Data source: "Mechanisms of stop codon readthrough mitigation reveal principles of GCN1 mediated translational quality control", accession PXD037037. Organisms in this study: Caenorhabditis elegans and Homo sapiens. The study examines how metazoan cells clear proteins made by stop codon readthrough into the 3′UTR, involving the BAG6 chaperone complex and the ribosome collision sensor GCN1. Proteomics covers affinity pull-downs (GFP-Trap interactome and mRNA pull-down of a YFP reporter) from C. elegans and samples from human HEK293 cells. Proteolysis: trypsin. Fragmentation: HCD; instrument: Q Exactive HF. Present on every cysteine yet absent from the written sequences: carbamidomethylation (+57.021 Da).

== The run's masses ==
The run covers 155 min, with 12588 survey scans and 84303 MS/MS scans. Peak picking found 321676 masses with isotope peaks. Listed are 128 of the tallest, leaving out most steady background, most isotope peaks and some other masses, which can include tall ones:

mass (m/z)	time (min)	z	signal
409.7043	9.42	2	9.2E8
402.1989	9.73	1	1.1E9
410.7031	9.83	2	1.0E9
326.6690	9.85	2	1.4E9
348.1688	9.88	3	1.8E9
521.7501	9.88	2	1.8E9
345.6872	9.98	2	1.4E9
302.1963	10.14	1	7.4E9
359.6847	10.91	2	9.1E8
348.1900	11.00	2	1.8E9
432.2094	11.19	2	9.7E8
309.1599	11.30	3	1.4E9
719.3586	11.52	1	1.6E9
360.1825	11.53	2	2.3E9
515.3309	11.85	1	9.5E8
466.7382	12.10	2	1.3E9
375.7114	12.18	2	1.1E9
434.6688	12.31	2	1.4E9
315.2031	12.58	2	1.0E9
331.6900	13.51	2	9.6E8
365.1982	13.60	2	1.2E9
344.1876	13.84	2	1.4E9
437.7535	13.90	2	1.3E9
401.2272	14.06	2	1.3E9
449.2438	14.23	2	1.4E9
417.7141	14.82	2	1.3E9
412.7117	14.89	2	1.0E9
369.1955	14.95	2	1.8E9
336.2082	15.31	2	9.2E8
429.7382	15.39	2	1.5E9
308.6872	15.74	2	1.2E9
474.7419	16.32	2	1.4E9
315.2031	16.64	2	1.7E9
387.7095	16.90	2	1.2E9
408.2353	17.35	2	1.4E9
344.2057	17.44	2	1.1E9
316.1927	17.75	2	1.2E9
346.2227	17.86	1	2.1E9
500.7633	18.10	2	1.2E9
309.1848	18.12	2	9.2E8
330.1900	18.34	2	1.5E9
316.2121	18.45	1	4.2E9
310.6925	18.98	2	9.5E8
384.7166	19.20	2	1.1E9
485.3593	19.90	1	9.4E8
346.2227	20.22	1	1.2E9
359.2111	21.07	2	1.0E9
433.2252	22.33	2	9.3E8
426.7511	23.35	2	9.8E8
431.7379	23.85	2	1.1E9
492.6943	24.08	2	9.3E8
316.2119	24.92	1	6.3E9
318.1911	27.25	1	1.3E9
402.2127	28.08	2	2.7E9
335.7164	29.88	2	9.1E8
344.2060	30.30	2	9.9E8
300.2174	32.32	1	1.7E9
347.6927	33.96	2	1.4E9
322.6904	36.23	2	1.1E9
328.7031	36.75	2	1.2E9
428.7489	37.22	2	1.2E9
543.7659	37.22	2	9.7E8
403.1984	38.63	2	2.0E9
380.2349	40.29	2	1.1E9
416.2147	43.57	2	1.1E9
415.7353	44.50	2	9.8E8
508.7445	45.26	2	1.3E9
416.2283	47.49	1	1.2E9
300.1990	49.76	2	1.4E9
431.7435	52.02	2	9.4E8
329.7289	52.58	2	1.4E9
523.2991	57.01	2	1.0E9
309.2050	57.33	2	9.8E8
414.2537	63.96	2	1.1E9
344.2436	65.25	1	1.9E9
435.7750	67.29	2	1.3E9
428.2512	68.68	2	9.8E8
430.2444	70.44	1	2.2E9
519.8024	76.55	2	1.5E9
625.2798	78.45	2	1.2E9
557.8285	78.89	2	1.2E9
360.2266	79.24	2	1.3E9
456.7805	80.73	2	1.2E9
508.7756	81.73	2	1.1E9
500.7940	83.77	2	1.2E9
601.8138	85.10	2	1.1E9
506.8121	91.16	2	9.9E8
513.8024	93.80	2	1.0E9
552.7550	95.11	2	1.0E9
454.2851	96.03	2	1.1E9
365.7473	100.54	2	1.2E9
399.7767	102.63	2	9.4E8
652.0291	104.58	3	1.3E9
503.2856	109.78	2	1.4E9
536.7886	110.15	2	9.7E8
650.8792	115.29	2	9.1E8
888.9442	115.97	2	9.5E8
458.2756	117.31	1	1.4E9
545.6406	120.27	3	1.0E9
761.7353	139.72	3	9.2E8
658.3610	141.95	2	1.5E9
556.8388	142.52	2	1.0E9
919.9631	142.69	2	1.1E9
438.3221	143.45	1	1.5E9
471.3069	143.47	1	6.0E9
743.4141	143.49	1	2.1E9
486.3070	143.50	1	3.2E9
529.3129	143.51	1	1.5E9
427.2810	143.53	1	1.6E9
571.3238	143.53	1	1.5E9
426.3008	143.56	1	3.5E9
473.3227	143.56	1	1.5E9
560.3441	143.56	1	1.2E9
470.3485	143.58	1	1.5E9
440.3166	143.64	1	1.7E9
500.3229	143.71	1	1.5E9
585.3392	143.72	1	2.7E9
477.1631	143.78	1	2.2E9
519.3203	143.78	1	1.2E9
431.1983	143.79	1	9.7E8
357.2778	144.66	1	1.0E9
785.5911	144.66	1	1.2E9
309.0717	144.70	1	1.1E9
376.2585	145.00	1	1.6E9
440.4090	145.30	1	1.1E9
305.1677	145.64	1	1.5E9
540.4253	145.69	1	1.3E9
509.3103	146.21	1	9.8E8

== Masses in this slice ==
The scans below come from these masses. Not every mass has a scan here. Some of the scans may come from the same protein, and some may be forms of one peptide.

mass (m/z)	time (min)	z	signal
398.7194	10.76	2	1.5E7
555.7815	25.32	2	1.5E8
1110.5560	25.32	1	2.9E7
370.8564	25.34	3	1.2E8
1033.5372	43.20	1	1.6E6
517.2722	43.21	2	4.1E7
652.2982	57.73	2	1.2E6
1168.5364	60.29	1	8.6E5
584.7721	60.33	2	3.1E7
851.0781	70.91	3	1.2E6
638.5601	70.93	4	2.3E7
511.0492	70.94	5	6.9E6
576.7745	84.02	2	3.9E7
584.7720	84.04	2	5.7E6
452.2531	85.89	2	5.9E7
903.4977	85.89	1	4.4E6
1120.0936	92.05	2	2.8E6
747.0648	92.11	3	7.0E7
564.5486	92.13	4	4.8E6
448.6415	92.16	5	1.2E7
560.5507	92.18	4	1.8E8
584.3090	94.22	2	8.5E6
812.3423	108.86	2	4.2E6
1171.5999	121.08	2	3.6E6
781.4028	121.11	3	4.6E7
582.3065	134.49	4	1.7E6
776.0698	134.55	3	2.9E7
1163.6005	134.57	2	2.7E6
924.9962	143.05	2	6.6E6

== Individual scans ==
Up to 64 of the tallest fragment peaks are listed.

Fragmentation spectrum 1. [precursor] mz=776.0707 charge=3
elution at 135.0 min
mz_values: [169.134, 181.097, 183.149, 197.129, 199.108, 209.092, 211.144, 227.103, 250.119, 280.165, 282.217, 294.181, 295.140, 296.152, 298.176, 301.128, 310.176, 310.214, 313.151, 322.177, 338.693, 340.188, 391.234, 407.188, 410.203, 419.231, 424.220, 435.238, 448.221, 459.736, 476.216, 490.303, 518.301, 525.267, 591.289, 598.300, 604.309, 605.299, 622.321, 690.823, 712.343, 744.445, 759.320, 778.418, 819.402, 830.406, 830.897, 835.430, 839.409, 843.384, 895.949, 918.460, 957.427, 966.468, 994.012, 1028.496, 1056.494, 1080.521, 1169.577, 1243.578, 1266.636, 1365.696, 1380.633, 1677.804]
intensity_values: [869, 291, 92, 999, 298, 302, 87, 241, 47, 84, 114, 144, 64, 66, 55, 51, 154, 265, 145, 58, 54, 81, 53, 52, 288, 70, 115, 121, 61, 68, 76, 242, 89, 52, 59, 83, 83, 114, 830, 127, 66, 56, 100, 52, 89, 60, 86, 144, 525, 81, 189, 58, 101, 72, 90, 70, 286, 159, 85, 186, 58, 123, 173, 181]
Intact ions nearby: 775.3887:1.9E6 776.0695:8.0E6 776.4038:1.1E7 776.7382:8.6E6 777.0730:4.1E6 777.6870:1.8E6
Candidates, best first:
1. EPIPVIPTVHYNMGGVPTNYK (confidence 99%)
Source protein: Succinate dehydrogenase [ubiquinone] flavoprotein subunit, mitochondrial (sdha-1, Q09508)
Annotated peaks: 169.134 (internal-PV-28) | 183.149 (internal-PI-28) | 197.129 (internal-PV) | 199.108 (a2) | 209.092 (b2-18) | 211.144 (internal-PI) | 227.103 (b2) | 280.165 (internal-PTV-18) | 295.140 (internal-PTN-18) | 298.176 (internal-PTV) | 301.128 (internal-HY) | 310.176 (y2) | 310.214 (internal-IPV) | 313.151 (internal-PTN) | 322.177 (b3-18) | 340.188 (b3) | 419.231 (b4-18) | 424.220 (y3) | 435.238 (internal-PTVH) | 476.216 (internal-PTNY) | 518.301 (b5-18) | 525.267 (y4) | 598.300 (internal-PTVHY) | 604.309 (y5-18) | 605.299 (y5-17) | 622.321 (y5) | 690.823 (y12^2) | 712.343 (internal-PTVHYN) | 778.418 (y7) | 830.406 (y15-18^2) | 830.897 (y15-17^2) | 835.430 (y8) | 839.409 (y15^2) | 895.949 (y16^2) | 966.468 (y9) | 994.012 (y18^2) | 1080.521 (y10) | 1243.578 (y11) | 1380.633 (y12) | 1677.804 (y15)

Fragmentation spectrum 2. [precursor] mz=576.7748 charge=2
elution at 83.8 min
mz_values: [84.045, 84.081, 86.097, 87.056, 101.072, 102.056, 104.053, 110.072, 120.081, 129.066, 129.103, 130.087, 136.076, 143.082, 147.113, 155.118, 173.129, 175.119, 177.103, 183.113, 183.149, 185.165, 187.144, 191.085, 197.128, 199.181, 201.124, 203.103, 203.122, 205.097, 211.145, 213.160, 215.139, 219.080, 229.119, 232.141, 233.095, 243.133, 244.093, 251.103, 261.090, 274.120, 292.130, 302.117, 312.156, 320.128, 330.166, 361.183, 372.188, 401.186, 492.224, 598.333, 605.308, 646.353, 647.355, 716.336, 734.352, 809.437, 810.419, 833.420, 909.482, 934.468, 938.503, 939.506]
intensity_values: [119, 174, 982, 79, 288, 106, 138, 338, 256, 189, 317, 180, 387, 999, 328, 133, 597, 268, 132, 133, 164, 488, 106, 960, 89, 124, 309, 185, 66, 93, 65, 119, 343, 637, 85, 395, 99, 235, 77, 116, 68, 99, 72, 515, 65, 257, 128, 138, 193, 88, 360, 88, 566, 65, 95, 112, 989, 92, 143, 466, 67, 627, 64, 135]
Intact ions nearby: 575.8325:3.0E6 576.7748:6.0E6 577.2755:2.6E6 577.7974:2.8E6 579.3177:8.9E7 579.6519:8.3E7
Candidates, best first:
1. SMTVEIMEGR (confidence 99%)
Source protein: Succinate dehydrogenase [ubiquinone] flavoprotein subunit, mitochondrial (sdha-1, Q09508)
Annotated peaks: 84.045 (imm. E-18) | 86.097 (imm. L/I) | 102.056 (imm. E) | 104.053 (imm. M) | 173.129 (internal-TV-28) | 175.119 (y1) | 183.113 (internal-TV-18) | 191.085 (a2) | 201.124 (internal-TV) | 215.139 (internal-EI-28) | 219.080 (b2) | 229.119 (internal-VE) | 232.141 (y2) | 233.095 (internal-MT) | 243.133 (internal-EI) | 261.090 (internal-ME) | 292.130 (a3) | 302.117 (b3-18) | 312.156 (internal-TVE-18) | 320.128 (b3) | 330.166 (internal-TVE) | 361.183 (y3) | 401.186 (b4-18) | 492.224 (y4) | 605.308 (y5) | 716.336 (y6-18) | 734.352 (y6) | 833.420 (y7) | 934.468 (y8)

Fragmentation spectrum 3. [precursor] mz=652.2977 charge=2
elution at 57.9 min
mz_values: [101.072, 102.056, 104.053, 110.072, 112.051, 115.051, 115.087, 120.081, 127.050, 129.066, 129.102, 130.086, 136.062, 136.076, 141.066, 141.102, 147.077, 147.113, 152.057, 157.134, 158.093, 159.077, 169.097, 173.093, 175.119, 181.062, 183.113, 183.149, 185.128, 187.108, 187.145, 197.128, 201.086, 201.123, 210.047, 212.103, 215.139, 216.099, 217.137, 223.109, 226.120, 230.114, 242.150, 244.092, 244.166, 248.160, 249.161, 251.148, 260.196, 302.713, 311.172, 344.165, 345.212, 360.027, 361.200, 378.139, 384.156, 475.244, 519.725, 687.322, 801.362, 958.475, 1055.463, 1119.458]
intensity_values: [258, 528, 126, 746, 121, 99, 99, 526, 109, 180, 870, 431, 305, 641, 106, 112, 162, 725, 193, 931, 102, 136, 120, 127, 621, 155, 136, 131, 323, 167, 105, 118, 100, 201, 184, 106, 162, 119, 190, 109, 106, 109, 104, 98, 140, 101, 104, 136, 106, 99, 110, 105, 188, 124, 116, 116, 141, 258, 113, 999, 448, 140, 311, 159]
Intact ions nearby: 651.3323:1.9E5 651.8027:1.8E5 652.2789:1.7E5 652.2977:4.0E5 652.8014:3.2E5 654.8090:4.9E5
Candidates, best first:
1. ALGNM[Oxidation]NPDNWR (confidence 99%)
Source protein: Succinate dehydrogenase [ubiquinone] flavoprotein subunit, mitochondrial (sdha-1, Q09508)
Annotated peaks: 104.053 (imm. M) | 157.134 (a2) | 158.093 (y1-17) | 175.119 (y1) | 185.128 (b2) | 242.150 (b3) | 344.165 (y5^2) | 361.200 (y2) | 475.244 (y3) | 687.322 (y5) | 801.362 (y6) | 1055.463 (y9-64) | 1119.458 (y9)

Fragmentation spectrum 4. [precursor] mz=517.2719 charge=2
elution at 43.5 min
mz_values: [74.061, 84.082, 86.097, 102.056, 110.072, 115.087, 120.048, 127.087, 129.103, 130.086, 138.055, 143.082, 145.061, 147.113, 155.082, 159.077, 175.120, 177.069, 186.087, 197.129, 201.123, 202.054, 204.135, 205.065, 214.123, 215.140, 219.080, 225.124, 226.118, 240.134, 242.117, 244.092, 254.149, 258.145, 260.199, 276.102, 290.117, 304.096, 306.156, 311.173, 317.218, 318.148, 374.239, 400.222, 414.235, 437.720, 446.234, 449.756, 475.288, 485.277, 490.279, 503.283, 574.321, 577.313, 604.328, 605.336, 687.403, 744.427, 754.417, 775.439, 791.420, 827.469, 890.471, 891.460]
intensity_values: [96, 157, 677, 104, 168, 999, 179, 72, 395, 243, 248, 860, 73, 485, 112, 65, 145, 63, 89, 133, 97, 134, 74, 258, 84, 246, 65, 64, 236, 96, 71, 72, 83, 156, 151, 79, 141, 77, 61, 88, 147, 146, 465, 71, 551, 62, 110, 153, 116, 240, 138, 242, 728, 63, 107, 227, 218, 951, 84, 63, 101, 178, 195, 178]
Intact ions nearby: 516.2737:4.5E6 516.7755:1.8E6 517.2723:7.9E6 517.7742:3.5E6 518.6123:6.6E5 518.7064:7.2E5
Candidates, best first:
1. AAM[Oxidation]GLAEGGLK (confidence 99%)
Source protein: Succinate dehydrogenase [ubiquinone] flavoprotein subunit, mitochondrial (sdha-1, Q09508)
Annotated peaks: 84.082 (imm. K-17) | 86.097 (imm. L/I) | 102.056 (imm. E) | 115.087 (a2) | 129.103 (y1-18) | 130.086 (y1-17) | 143.082 (b2) | 147.113 (y1) | 177.069 (internal-M[Oxidation]G-28) | 205.065 (internal-M[Oxidation]G) | 219.080 (internal-AM[Oxidation]) | 226.118 (b3-64) | 244.092 (internal-EGG) | 260.199 (y2) | 276.102 (internal-AM[Oxidation]G) | 290.117 (b3) | 317.218 (y3) | 318.148 (internal-M[Oxidation]GL) | 374.239 (y4) | 414.235 (y9-64^2) | 437.720 (y9-17^2) | 446.234 (y9^2) | 485.277 (y5-18) | 503.283 (y5) | 574.321 (y6) | 687.403 (y7) | 744.427 (y8) | 891.460 (y9)

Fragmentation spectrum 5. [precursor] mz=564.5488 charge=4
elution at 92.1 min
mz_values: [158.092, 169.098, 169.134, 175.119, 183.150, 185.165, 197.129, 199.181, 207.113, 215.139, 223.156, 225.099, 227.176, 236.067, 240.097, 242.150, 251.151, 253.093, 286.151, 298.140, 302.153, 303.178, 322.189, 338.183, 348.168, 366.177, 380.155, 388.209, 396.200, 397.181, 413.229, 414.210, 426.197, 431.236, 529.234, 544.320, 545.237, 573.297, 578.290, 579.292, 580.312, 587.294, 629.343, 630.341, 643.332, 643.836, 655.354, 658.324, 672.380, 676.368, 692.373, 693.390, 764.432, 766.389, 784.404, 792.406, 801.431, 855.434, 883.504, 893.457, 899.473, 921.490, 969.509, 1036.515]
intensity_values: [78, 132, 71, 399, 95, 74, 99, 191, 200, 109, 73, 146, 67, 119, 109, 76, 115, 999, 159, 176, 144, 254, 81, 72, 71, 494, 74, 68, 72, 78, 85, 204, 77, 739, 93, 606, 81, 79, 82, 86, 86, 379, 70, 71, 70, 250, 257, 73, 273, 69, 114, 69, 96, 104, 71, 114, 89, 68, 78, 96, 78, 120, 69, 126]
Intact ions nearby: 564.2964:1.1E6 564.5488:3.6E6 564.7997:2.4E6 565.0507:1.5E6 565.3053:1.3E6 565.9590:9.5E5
Candidates, best first: not identified

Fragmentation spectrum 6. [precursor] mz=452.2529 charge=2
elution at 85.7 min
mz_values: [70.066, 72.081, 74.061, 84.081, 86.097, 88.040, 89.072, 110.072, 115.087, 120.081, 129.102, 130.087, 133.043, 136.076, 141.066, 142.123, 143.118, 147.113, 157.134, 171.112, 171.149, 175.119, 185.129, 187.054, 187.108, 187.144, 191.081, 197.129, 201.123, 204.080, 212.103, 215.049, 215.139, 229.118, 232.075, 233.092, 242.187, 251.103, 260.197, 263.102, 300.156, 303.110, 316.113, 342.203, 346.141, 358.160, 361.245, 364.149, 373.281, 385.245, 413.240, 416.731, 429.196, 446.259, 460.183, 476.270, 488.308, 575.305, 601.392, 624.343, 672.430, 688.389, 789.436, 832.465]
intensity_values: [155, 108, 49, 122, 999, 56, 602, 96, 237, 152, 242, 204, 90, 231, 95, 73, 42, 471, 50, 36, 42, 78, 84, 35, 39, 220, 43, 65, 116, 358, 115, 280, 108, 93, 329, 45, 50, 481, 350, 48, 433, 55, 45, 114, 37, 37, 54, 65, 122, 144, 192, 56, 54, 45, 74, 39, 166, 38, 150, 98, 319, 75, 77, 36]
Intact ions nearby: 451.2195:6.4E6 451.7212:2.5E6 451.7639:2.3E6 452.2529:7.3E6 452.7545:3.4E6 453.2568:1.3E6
Candidates, best first:
1. ACAIDILK (confidence 99%)
Source protein: Succinate dehydrogenase [ubiquinone] flavoprotein subunit, mitochondrial (sdha-1, Q09508)
Annotated peaks: 84.081 (imm. K-17) | 86.097 (imm. L/I) | 88.040 (imm. D) | 129.102 (y1-18) | 130.087 (y1-17) | 133.043 (imm. C(cam)) | 147.113 (y1) | 204.080 (a2) | 232.075 (b2) | 242.187 (y2-18) | 260.197 (y2) | 300.156 (internal-AID) | 303.110 (b3) | 342.203 (internal-IDI) | 373.281 (y3) | 413.240 (internal-AIDI) | 416.731 (y7^2) | 460.183 (internal-CAID) | 488.308 (y4) | 601.392 (y5) | 672.430 (y6) | 832.465 (y7)

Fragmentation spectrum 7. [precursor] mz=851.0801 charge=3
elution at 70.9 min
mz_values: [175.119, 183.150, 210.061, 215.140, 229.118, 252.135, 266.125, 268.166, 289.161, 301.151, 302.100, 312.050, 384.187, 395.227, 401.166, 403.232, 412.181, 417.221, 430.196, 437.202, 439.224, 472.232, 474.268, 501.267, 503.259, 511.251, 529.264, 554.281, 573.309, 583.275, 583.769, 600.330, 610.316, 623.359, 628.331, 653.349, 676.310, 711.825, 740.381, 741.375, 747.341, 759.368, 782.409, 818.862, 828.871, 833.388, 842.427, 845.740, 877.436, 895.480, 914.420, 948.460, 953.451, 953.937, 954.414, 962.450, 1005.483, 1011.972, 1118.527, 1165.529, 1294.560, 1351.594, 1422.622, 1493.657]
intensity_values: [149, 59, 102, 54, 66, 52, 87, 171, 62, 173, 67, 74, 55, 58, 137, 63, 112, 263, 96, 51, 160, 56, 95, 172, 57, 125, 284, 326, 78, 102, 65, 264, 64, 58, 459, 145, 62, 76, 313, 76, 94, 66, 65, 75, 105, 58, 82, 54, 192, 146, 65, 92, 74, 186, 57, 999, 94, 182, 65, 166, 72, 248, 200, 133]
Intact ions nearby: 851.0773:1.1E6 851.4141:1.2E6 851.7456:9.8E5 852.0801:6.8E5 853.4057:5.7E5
Candidates, best first:
1. KGDEVVPGLYAAGECGAHSVHGANR (confidence 99%)
Source protein: Succinate dehydrogenase [ubiquinone] flavoprotein subunit, mitochondrial (sdha-1, Q09508)
Annotated peaks: 175.119 (y1) | 229.118 (internal-EV) | 266.125 (internal-GAH) | 268.166 (internal-PGL) | 289.161 (y2) | 301.151 (b3) | 302.100 (internal-GDE) | 401.166 (internal-GDEV) | 412.181 (b4-18) | 417.221 (y4) | 430.196 (b4) | 439.224 (y8^2) | 501.267 (a5) | 503.259 (y10^2) | 511.251 (b5-18) | 529.264 (b5) | 554.281 (y5) | 573.309 (internal-PGLYAA) | 583.275 (y11^2) | 610.316 (b6-18) | 628.331 (b6) | 653.349 (y6) | 676.310 (y13^2) | 711.825 (y14^2) | 740.381 (y7) | 747.341 (y15^2) | 782.409 (b8) | 828.871 (y16^2) | 877.436 (y8) | 895.480 (b9) | 948.460 (y9) | 953.451 (y19-18^2) | 953.937 (y19-17^2) | 962.450 (y19^2) | 1005.483 (y10) | 1011.972 (y20^2) | 1165.529 (y11) | 1294.560 (y12) | 1351.594 (y13) | 1422.622 (y14) | 1493.657 (y15)

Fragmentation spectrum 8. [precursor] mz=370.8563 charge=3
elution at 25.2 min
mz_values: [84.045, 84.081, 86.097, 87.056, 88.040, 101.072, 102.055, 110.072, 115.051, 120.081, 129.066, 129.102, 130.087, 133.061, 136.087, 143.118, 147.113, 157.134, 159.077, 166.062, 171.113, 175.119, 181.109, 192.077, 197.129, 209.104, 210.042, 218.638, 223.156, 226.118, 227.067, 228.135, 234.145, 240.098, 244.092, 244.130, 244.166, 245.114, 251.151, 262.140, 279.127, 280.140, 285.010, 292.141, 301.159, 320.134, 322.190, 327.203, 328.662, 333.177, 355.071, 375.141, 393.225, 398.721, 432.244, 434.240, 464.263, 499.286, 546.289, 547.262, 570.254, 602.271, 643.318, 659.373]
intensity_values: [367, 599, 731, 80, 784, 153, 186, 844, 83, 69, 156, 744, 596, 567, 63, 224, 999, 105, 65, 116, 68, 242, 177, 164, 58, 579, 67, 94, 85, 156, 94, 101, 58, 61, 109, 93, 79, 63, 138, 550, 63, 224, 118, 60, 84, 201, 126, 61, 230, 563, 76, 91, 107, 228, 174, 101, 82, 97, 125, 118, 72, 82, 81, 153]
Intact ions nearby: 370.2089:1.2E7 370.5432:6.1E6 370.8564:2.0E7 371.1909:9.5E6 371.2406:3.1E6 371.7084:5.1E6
Candidates, best first:
1. DQAHLNVADK (confidence 99%)
Source protein: Succinate dehydrogenase [ubiquinone] flavoprotein subunit, mitochondrial (sdha-1, Q09508)
Annotated peaks: 84.045 (imm. Q-17) | 84.081 (imm. K-17) | 86.097 (imm. L/I) | 87.056 (imm. N) | 88.040 (a1) | 101.072 (imm. Q) | 110.072 (imm. H) | 129.102 (y1-18) | 130.087 (y1-17) | 143.118 (internal-VA-28) | 147.113 (y1) | 171.113 (internal-VA) | 181.109 (internal-AH-28) | 209.104 (internal-AH) | 223.156 (internal-HL-28) | 227.067 (b2-17) | 228.135 (internal-LN) | 244.092 (b2) | 244.130 (y2-18) | 245.114 (y2-17) | 251.151 (internal-HL) | 262.140 (y2) | 322.190 (internal-AHL) | 327.203 (internal-LNV) | 333.177 (y3) | 398.721 (y7^2) | 432.244 (y4) | 434.240 (y8^2) | 464.263 (internal-HLNV) | 546.289 (y5) | 547.262 (b5-18) | 659.373 (y6)

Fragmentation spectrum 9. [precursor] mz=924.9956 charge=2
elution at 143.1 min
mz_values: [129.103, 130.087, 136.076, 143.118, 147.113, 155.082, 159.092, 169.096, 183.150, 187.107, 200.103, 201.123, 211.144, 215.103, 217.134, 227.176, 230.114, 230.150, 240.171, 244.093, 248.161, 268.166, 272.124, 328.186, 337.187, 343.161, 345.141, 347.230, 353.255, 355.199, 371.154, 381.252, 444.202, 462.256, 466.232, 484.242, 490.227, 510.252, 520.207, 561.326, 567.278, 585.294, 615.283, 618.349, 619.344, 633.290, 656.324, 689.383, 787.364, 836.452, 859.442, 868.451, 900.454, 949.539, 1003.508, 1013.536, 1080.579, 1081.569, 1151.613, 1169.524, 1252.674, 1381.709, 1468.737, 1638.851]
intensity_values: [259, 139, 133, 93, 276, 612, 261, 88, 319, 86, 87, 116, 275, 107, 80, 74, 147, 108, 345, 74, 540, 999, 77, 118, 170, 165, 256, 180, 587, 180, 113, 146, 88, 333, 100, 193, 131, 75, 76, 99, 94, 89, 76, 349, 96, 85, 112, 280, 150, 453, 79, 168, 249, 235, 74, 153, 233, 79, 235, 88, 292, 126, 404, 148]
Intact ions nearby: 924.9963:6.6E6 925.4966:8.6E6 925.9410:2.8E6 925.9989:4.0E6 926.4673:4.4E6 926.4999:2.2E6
Candidates, best first:
1. LPGISETAMIFAGVDVTK (confidence 99%)
Source protein: Succinate dehydrogenase [ubiquinone] flavoprotein subunit, mitochondrial (sdha-1, Q09508) (or a close relative)
Annotated peaks: 129.103 (y1-18) | 130.087 (y1-17) | 147.113 (y1) | 155.082 (internal-PG) | 183.150 (a2) | 187.107 (internal-VD-28) | 201.123 (internal-IS) | 211.144 (b2) | 215.103 (internal-VD) | 230.150 (y2-18) | 240.171 (a3) | 248.161 (y2) | 268.166 (b3) | 272.124 (internal-GVD) | 343.161 (internal-AGVD) | 347.230 (y3) | 353.255 (a4) | 355.199 (internal-PGIS) | 381.252 (b4) | 462.256 (y4) | 484.242 (internal-PGISE) | 561.326 (y5) | 618.349 (y6) | 689.383 (y7) | 836.452 (y8) | 859.442 (y17-18^2) | 868.451 (y17^2) | 900.454 (b9) | 949.539 (y9) | 1013.536 (b10) | 1080.579 (y10) | 1151.613 (y11) | 1252.674 (y12) | 1381.709 (y13) | 1468.737 (y14) | 1638.851 (y16)

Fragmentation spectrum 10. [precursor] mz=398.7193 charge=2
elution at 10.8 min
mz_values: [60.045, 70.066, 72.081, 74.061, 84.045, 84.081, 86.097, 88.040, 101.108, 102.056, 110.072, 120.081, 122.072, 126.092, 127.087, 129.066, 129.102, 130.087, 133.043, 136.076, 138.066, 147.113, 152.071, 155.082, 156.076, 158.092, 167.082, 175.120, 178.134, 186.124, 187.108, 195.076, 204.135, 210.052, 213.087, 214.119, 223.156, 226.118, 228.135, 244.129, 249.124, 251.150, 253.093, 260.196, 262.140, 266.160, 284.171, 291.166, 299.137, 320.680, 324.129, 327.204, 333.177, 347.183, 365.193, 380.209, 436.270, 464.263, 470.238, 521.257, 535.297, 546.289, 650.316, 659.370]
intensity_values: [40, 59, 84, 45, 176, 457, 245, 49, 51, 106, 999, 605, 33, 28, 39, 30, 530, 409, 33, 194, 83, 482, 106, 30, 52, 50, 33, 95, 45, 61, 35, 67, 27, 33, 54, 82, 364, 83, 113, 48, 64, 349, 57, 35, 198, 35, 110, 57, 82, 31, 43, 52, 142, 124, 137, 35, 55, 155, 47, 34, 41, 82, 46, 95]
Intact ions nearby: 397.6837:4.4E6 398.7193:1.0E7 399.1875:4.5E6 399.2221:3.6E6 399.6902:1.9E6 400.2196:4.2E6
Relative to scan 8, the neutral mass is about 314.12 Da lighter. Shared peaks include that scan's y1, y2, y3, y5 and y6.
Candidates, best first:
1. HLNVADK (confidence 99%)
Source protein: Succinate dehydrogenase [ubiquinone] flavoprotein subunit, mitochondrial (sdha-1, Q09508)
Annotated peaks: 72.081 (imm. V) | 84.081 (imm. K-17) | 86.097 (imm. L/I) | 88.040 (imm. D) | 101.108 (imm. K) | 110.072 (imm. H) | 129.102 (y1-18) | 130.087 (y1-17) | 147.113 (y1) | 186.124 (internal-NV-28) | 214.119 (internal-NV) | 223.156 (a2) | 228.135 (internal-LN) | 244.129 (y2-18) | 251.150 (b2) | 262.140 (y2) | 327.204 (internal-LNV) | 333.177 (y3) | 347.183 (b3-18) | 365.193 (b3) | 436.270 (a4) | 464.263 (b4) | 535.297 (b5) | 546.289 (y5) | 659.370 (y6)

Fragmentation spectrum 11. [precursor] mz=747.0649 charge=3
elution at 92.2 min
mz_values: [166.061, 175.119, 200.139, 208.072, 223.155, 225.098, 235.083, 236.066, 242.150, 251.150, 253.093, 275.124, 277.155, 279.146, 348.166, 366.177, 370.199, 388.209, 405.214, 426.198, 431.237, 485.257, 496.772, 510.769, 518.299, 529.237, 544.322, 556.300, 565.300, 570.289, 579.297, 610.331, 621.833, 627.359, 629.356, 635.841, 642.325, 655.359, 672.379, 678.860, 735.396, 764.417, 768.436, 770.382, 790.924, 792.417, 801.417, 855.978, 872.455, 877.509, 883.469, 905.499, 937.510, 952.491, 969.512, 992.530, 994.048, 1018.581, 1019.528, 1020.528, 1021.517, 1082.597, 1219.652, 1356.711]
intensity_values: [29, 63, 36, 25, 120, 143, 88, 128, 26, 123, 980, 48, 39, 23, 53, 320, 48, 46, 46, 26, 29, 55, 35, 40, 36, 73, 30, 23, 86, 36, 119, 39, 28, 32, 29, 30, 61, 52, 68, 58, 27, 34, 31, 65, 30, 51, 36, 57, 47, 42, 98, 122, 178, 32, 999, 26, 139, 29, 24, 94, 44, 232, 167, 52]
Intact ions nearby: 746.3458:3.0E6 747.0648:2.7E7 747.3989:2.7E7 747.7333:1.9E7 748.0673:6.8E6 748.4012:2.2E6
Candidates, best first:
1. DHIYLQLHHLPAEQLQQR (confidence 99%)
Source protein: Succinate dehydrogenase [ubiquinone] flavoprotein subunit, mitochondrial (sdha-1, Q09508)
Annotated peaks: 175.119 (y1) | 223.155 (internal-HI-28) | 225.098 (a2) | 235.083 (b2-18) | 242.150 (internal-LQ) | 251.150 (internal-HI) | 253.093 (b2) | 275.124 (internal-HH) | 277.155 (internal-IY) | 348.166 (b3-18) | 366.177 (b3) | 388.209 (internal-LHH) | 405.214 (internal-YLQ) | 426.198 (internal-PAEQ) | 431.237 (y3) | 485.257 (y8^2) | 510.769 (b8^2) | 518.299 (internal-IYLQ) | 529.237 (b4) | 544.322 (y4) | 570.289 (b9-18^2) | 579.297 (b9^2) | 610.331 (y10^2) | 635.841 (b10^2) | 642.325 (b5) | 655.359 (y5-17) | 672.379 (y5) | 678.860 (y11^2) | 735.396 (y12^2) | 770.382 (b6) | 790.924 (y13-17^2) | 801.417 (y6) | 855.978 (y14^2) | 872.455 (y7) | 883.469 (b7) | 937.510 (y15^2) | 952.491 (y8-17) | 969.512 (y8) | 992.530 (a8) | 994.048 (y16^2) | 1020.528 (b8) | 1082.597 (y9) | 1219.652 (y10) | 1356.711 (y11)

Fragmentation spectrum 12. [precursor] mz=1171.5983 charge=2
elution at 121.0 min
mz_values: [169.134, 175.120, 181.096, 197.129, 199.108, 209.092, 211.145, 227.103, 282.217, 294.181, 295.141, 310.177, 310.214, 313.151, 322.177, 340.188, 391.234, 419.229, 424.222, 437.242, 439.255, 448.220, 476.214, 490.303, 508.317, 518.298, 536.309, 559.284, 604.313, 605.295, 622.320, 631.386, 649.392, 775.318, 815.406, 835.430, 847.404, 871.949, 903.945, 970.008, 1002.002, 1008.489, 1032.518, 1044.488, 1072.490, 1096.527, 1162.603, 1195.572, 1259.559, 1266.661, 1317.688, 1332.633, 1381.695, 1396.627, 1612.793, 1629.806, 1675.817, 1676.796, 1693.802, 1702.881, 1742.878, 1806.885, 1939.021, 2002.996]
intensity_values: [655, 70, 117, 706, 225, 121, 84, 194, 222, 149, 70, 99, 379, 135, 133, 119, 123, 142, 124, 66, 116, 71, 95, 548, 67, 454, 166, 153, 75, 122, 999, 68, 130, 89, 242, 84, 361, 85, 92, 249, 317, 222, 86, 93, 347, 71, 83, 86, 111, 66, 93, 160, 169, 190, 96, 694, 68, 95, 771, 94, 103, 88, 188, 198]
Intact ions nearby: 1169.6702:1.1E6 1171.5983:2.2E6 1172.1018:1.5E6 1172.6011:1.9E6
Relative to scan 1, this peptide measures about 15.99 Da heavier. The peaks in common include scan 1's b2, b3, y2, y3, y5 and y8. Moved by the same mass, divided by the ion's charge: that scan's y11 to 1259.559, y12 to 1396.627, y15 to 1693.802, y15^2 to 847.404, y16^2 to 903.945.
Candidates, best first:
1. EPIPVIPTVHYNM[Oxidation]GGVPTNYK (confidence 99%)
Source protein: Succinate dehydrogenase [ubiquinone] flavoprotein subunit, mitochondrial (sdha-1, Q09508)
Annotated peaks: 169.134 (internal-PV-28) | 197.129 (internal-PV) | 199.108 (a2) | 209.092 (b2-18) | 211.145 (internal-PI) | 227.103 (b2) | 295.141 (internal-PTN-18) | 310.177 (y2) | 310.214 (internal-IPV) | 313.151 (internal-PTN) | 322.177 (b3-18) | 340.188 (b3) | 419.229 (b4-18) | 424.222 (y3) | 437.242 (b4) | 476.214 (internal-PTNY) | 508.317 (a5) | 518.298 (b5-18) | 536.309 (b5) | 604.313 (y5-18) | 605.295 (y5-17) | 622.320 (y5) | 631.386 (b6-18) | 649.392 (b6) | 815.406 (y15-64^2) | 835.430 (y8) | 847.404 (y15^2) | 871.949 (y16-64^2) | 903.945 (y16^2) | 970.008 (y18-64^2) | 1002.002 (y18^2) | 1008.489 (b19-17^2) | 1032.518 (y10-64) | 1162.603 (prec-18^2) | 1195.572 (y11-64) | 1259.559 (y11) | 1332.633 (y12-64) | 1396.627 (y12) | 1629.806 (y15-64) | 1676.796 (y15-17) | 1693.802 (y15) | 1702.881 (b16-18) | 1742.878 (y16-64) | 1806.885 (y16) | 1939.021 (y18-64) | 2002.996 (y18)

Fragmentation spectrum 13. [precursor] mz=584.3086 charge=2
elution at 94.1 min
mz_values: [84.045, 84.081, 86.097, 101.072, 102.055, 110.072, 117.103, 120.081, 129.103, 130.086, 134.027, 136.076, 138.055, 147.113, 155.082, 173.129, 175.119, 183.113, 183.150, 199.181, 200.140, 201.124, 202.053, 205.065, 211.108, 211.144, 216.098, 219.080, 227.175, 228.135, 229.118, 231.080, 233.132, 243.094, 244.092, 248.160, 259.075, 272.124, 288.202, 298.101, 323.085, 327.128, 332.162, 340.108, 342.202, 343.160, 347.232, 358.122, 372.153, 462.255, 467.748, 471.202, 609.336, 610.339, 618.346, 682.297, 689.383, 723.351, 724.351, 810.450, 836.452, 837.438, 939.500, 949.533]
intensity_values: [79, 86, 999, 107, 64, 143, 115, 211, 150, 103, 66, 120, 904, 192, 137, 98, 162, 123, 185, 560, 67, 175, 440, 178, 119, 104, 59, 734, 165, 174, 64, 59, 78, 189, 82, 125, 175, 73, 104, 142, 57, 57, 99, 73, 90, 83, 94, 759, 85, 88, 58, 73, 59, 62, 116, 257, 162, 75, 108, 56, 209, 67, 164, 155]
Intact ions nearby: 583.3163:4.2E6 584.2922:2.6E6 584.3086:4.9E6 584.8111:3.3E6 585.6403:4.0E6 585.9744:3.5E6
Against scan 9, this peptide measures about 681.37 Da lighter. The peaks in common include scan 9's y1, y2, y3, y4, y6, y7, y8 and y9. Shifted by that mass: that scan's b9 to 219.080 (b2 here), b10 to 332.162 (b3 here).
Candidates, best first:
1. AM[Oxidation]IFAGVDVTK (confidence 99%)
Source protein: Succinate dehydrogenase [ubiquinone] flavoprotein subunit, mitochondrial (sdha-1, Q09508) (or a close relative)
Annotated peaks: 84.081 (imm. K-17) | 86.097 (imm. L/I) | 120.081 (imm. F) | 129.103 (y1-18) | 130.086 (y1-17) | 147.113 (y1) | 155.082 (b2-64) | 219.080 (b2) | 228.135 (internal-AGV) | 248.160 (y2) | 272.124 (internal-GVD) | 332.162 (b3) | 343.160 (internal-AGVD) | 347.232 (y3) | 462.255 (y4) | 618.346 (y6) | 689.383 (y7) | 836.452 (y8) | 949.533 (y9)

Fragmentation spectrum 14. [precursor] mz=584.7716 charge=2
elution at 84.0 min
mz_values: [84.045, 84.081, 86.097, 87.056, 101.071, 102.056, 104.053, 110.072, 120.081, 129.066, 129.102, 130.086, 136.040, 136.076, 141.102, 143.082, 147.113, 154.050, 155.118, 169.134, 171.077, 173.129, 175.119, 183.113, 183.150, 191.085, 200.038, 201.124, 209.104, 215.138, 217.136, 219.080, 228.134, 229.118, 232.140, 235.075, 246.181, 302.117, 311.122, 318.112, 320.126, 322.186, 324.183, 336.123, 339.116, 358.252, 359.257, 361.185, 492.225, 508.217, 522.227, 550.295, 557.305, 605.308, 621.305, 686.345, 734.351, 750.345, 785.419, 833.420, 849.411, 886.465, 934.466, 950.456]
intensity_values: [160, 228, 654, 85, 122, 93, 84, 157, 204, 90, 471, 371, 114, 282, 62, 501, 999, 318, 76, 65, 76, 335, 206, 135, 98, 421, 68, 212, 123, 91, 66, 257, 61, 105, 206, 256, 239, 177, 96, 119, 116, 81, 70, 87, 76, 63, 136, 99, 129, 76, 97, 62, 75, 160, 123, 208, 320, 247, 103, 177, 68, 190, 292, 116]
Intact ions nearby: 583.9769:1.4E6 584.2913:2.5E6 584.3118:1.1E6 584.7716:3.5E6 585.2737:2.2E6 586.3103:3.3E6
Compared with scan 2, this peptide measures about 15.99 Da heavier. Shared peaks include scan 2's y1, y2, y3, y4, y5, y6, y7 and y8. Moved by the same mass: that scan's b2 to 235.075, b3 to 336.123.
Candidates, best first:
1. SM[Oxidation]TVEIMEGR (confidence 95%)
Source protein: Succinate dehydrogenase [ubiquinone] flavoprotein subunit, mitochondrial (sdha-1, Q09508)
Annotated peaks: 84.045 (imm. E-18) | 86.097 (imm. L/I) | 102.056 (imm. E) | 104.053 (imm. M) | 171.077 (b2-64) | 175.119 (y1) | 232.140 (y2) | 235.075 (b2) | 318.112 (b3-18) | 336.123 (b3) | 361.185 (y3) | 492.225 (y4) | 605.308 (y5) | 734.351 (y6) | 833.420 (y7) | 934.466 (y8)

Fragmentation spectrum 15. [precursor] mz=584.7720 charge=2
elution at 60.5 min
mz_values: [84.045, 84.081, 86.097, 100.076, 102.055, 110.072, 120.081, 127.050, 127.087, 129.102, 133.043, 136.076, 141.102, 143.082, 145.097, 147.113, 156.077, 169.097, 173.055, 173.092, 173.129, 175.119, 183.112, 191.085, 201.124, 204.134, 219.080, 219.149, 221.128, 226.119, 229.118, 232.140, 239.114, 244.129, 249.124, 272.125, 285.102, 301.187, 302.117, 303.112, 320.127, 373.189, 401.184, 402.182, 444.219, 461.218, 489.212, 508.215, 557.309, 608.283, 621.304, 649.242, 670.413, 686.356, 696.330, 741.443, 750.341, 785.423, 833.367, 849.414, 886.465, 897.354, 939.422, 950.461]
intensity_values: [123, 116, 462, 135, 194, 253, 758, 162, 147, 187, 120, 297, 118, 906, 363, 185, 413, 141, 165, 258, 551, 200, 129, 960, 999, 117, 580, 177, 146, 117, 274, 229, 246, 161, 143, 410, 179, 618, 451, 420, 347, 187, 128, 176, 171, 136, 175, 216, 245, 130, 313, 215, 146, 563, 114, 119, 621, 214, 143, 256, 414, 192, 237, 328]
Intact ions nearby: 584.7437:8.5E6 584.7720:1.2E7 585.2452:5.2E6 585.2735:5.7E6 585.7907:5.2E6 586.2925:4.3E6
Compared with scan 2, this peptide measures about 15.99 Da heavier. Recurring here: that scan's b2, b3, y1 and y2. Shifted by that mass: scan 2's y4 to 508.215, y5 to 621.304, y6 to 750.341, y7 to 849.414, y8 to 950.461.
Candidates, best first:
1. SMTVEIM[Oxidation]EGR (confidence 99%)
Source protein: Succinate dehydrogenase [ubiquinone] flavoprotein subunit, mitochondrial (sdha-1, Q09508)
Annotated peaks: 84.045 (imm. E-18) | 86.097 (imm. L/I) | 102.055 (imm. E) | 175.119 (y1) | 191.085 (a2) | 219.080 (b2) | 232.140 (y2) | 302.117 (b3-18) | 320.127 (b3) | 401.184 (b4-18) | 444.219 (y4-64) | 508.215 (y4) | 621.304 (y5) | 750.341 (y6) | 849.414 (y7) | 886.465 (y8-64) | 950.461 (y8)

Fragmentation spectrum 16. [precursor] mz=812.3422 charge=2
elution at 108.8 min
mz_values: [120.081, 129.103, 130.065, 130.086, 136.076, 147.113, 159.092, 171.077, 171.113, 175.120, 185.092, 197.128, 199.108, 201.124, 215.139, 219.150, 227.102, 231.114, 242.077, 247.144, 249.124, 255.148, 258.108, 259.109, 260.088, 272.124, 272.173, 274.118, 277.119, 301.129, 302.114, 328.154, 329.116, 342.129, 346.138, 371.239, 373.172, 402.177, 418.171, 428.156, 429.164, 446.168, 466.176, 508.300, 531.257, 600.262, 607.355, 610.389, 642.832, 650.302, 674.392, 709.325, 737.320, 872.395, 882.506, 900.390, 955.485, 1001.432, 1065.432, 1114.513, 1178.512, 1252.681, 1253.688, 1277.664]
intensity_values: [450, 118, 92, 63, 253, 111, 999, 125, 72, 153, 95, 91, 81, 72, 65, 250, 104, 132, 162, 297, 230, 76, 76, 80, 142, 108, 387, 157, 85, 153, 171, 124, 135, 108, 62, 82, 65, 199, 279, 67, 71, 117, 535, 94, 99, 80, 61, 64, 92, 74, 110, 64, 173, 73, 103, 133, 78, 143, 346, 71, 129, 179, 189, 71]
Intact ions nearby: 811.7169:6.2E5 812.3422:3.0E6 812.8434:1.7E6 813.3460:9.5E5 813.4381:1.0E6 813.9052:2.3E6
Candidates, best first:
1. GSDWLGDQDAIHYM[Oxidation] (confidence 80%)
Source protein: Succinate dehydrogenase [ubiquinone] flavoprotein subunit, mitochondrial (sdha-1, Q09508) (or a close relative), if the peptide is right
Annotated peaks: 136.076 (imm. Y) | 159.092 (imm. W) | 242.077 (b3-18) | 260.088 (b3) | 329.116 (y2) | 402.177 (y3-64) | 418.171 (a4) | 428.156 (b4-18) | 446.168 (b4) | 466.176 (y3) | 650.302 (y5) | 1001.432 (y9-64) | 1065.432 (y9) | 1114.513 (y10-64) | 1178.512 (y10)

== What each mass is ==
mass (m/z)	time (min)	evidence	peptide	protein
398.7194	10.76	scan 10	HLNVADK	sdha-1
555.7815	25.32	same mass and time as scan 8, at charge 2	DQAHLNVADK	sdha-1
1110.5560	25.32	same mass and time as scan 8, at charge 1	DQAHLNVADK	sdha-1
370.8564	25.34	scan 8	DQAHLNVADK	sdha-1
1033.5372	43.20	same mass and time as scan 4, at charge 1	AAM[Oxidation]GLAEGGLK	sdha-1
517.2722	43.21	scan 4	AAM[Oxidation]GLAEGGLK	sdha-1
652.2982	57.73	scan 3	ALGNM[Oxidation]NPDNWR	sdha-1
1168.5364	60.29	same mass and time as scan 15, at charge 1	SMTVEIM[Oxidation]EGR	sdha-1
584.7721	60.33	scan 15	SMTVEIM[Oxidation]EGR	sdha-1
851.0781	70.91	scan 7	KGDEVVPGLYAAGECGAHSVHGANR	sdha-1
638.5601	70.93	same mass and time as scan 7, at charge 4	KGDEVVPGLYAAGECGAHSVHGANR	sdha-1
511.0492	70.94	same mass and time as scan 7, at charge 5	KGDEVVPGLYAAGECGAHSVHGANR	sdha-1
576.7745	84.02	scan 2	SMTVEIMEGR	sdha-1
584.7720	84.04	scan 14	SM[Oxidation]TVEIMEGR	sdha-1
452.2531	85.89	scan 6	ACAIDILK	sdha-1
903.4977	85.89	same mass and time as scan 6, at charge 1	ACAIDILK	sdha-1
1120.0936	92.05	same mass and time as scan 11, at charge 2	DHIYLQLHHLPAEQLQQR	sdha-1
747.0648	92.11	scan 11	DHIYLQLHHLPAEQLQQR	sdha-1
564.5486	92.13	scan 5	unknown	-
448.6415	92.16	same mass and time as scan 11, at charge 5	DHIYLQLHHLPAEQLQQR	sdha-1
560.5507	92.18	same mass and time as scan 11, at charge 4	DHIYLQLHHLPAEQLQQR	sdha-1
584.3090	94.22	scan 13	AM[Oxidation]IFAGVDVTK	sdha-1 (or a close relative)
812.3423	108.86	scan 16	GSDWLGDQDAIHYM[Oxidation] (uncertain)	sdha-1 (or a close relative), if the peptide is right
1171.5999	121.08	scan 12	EPIPVIPTVHYNM[Oxidation]GGVPTNYK	sdha-1
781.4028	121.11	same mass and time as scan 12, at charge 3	EPIPVIPTVHYNM[Oxidation]GGVPTNYK	sdha-1
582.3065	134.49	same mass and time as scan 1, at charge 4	EPIPVIPTVHYNMGGVPTNYK	sdha-1
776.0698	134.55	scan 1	EPIPVIPTVHYNMGGVPTNYK	sdha-1
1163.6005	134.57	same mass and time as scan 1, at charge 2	EPIPVIPTVHYNMGGVPTNYK	sdha-1
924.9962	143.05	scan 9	LPGISETAMIFAGVDVTK	sdha-1 (or a close relative)

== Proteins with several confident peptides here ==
- Scans 1, 2, 3, 4, 6, 7, 8, 9, 10, 11, 12, 13, 14 and 15: 11 peptides of Succinate dehydrogenase [ubiquinone] flavoprotein subunit, mitochondrial (sdha-1, Q09508). These scans cover residues 57-67, 91-101, 327-336, 343-399, 409-433, 448-455 and 527-536 of its 646 residues. 2 of the peptides could also come from a close relative. Scan 16 may belong here too.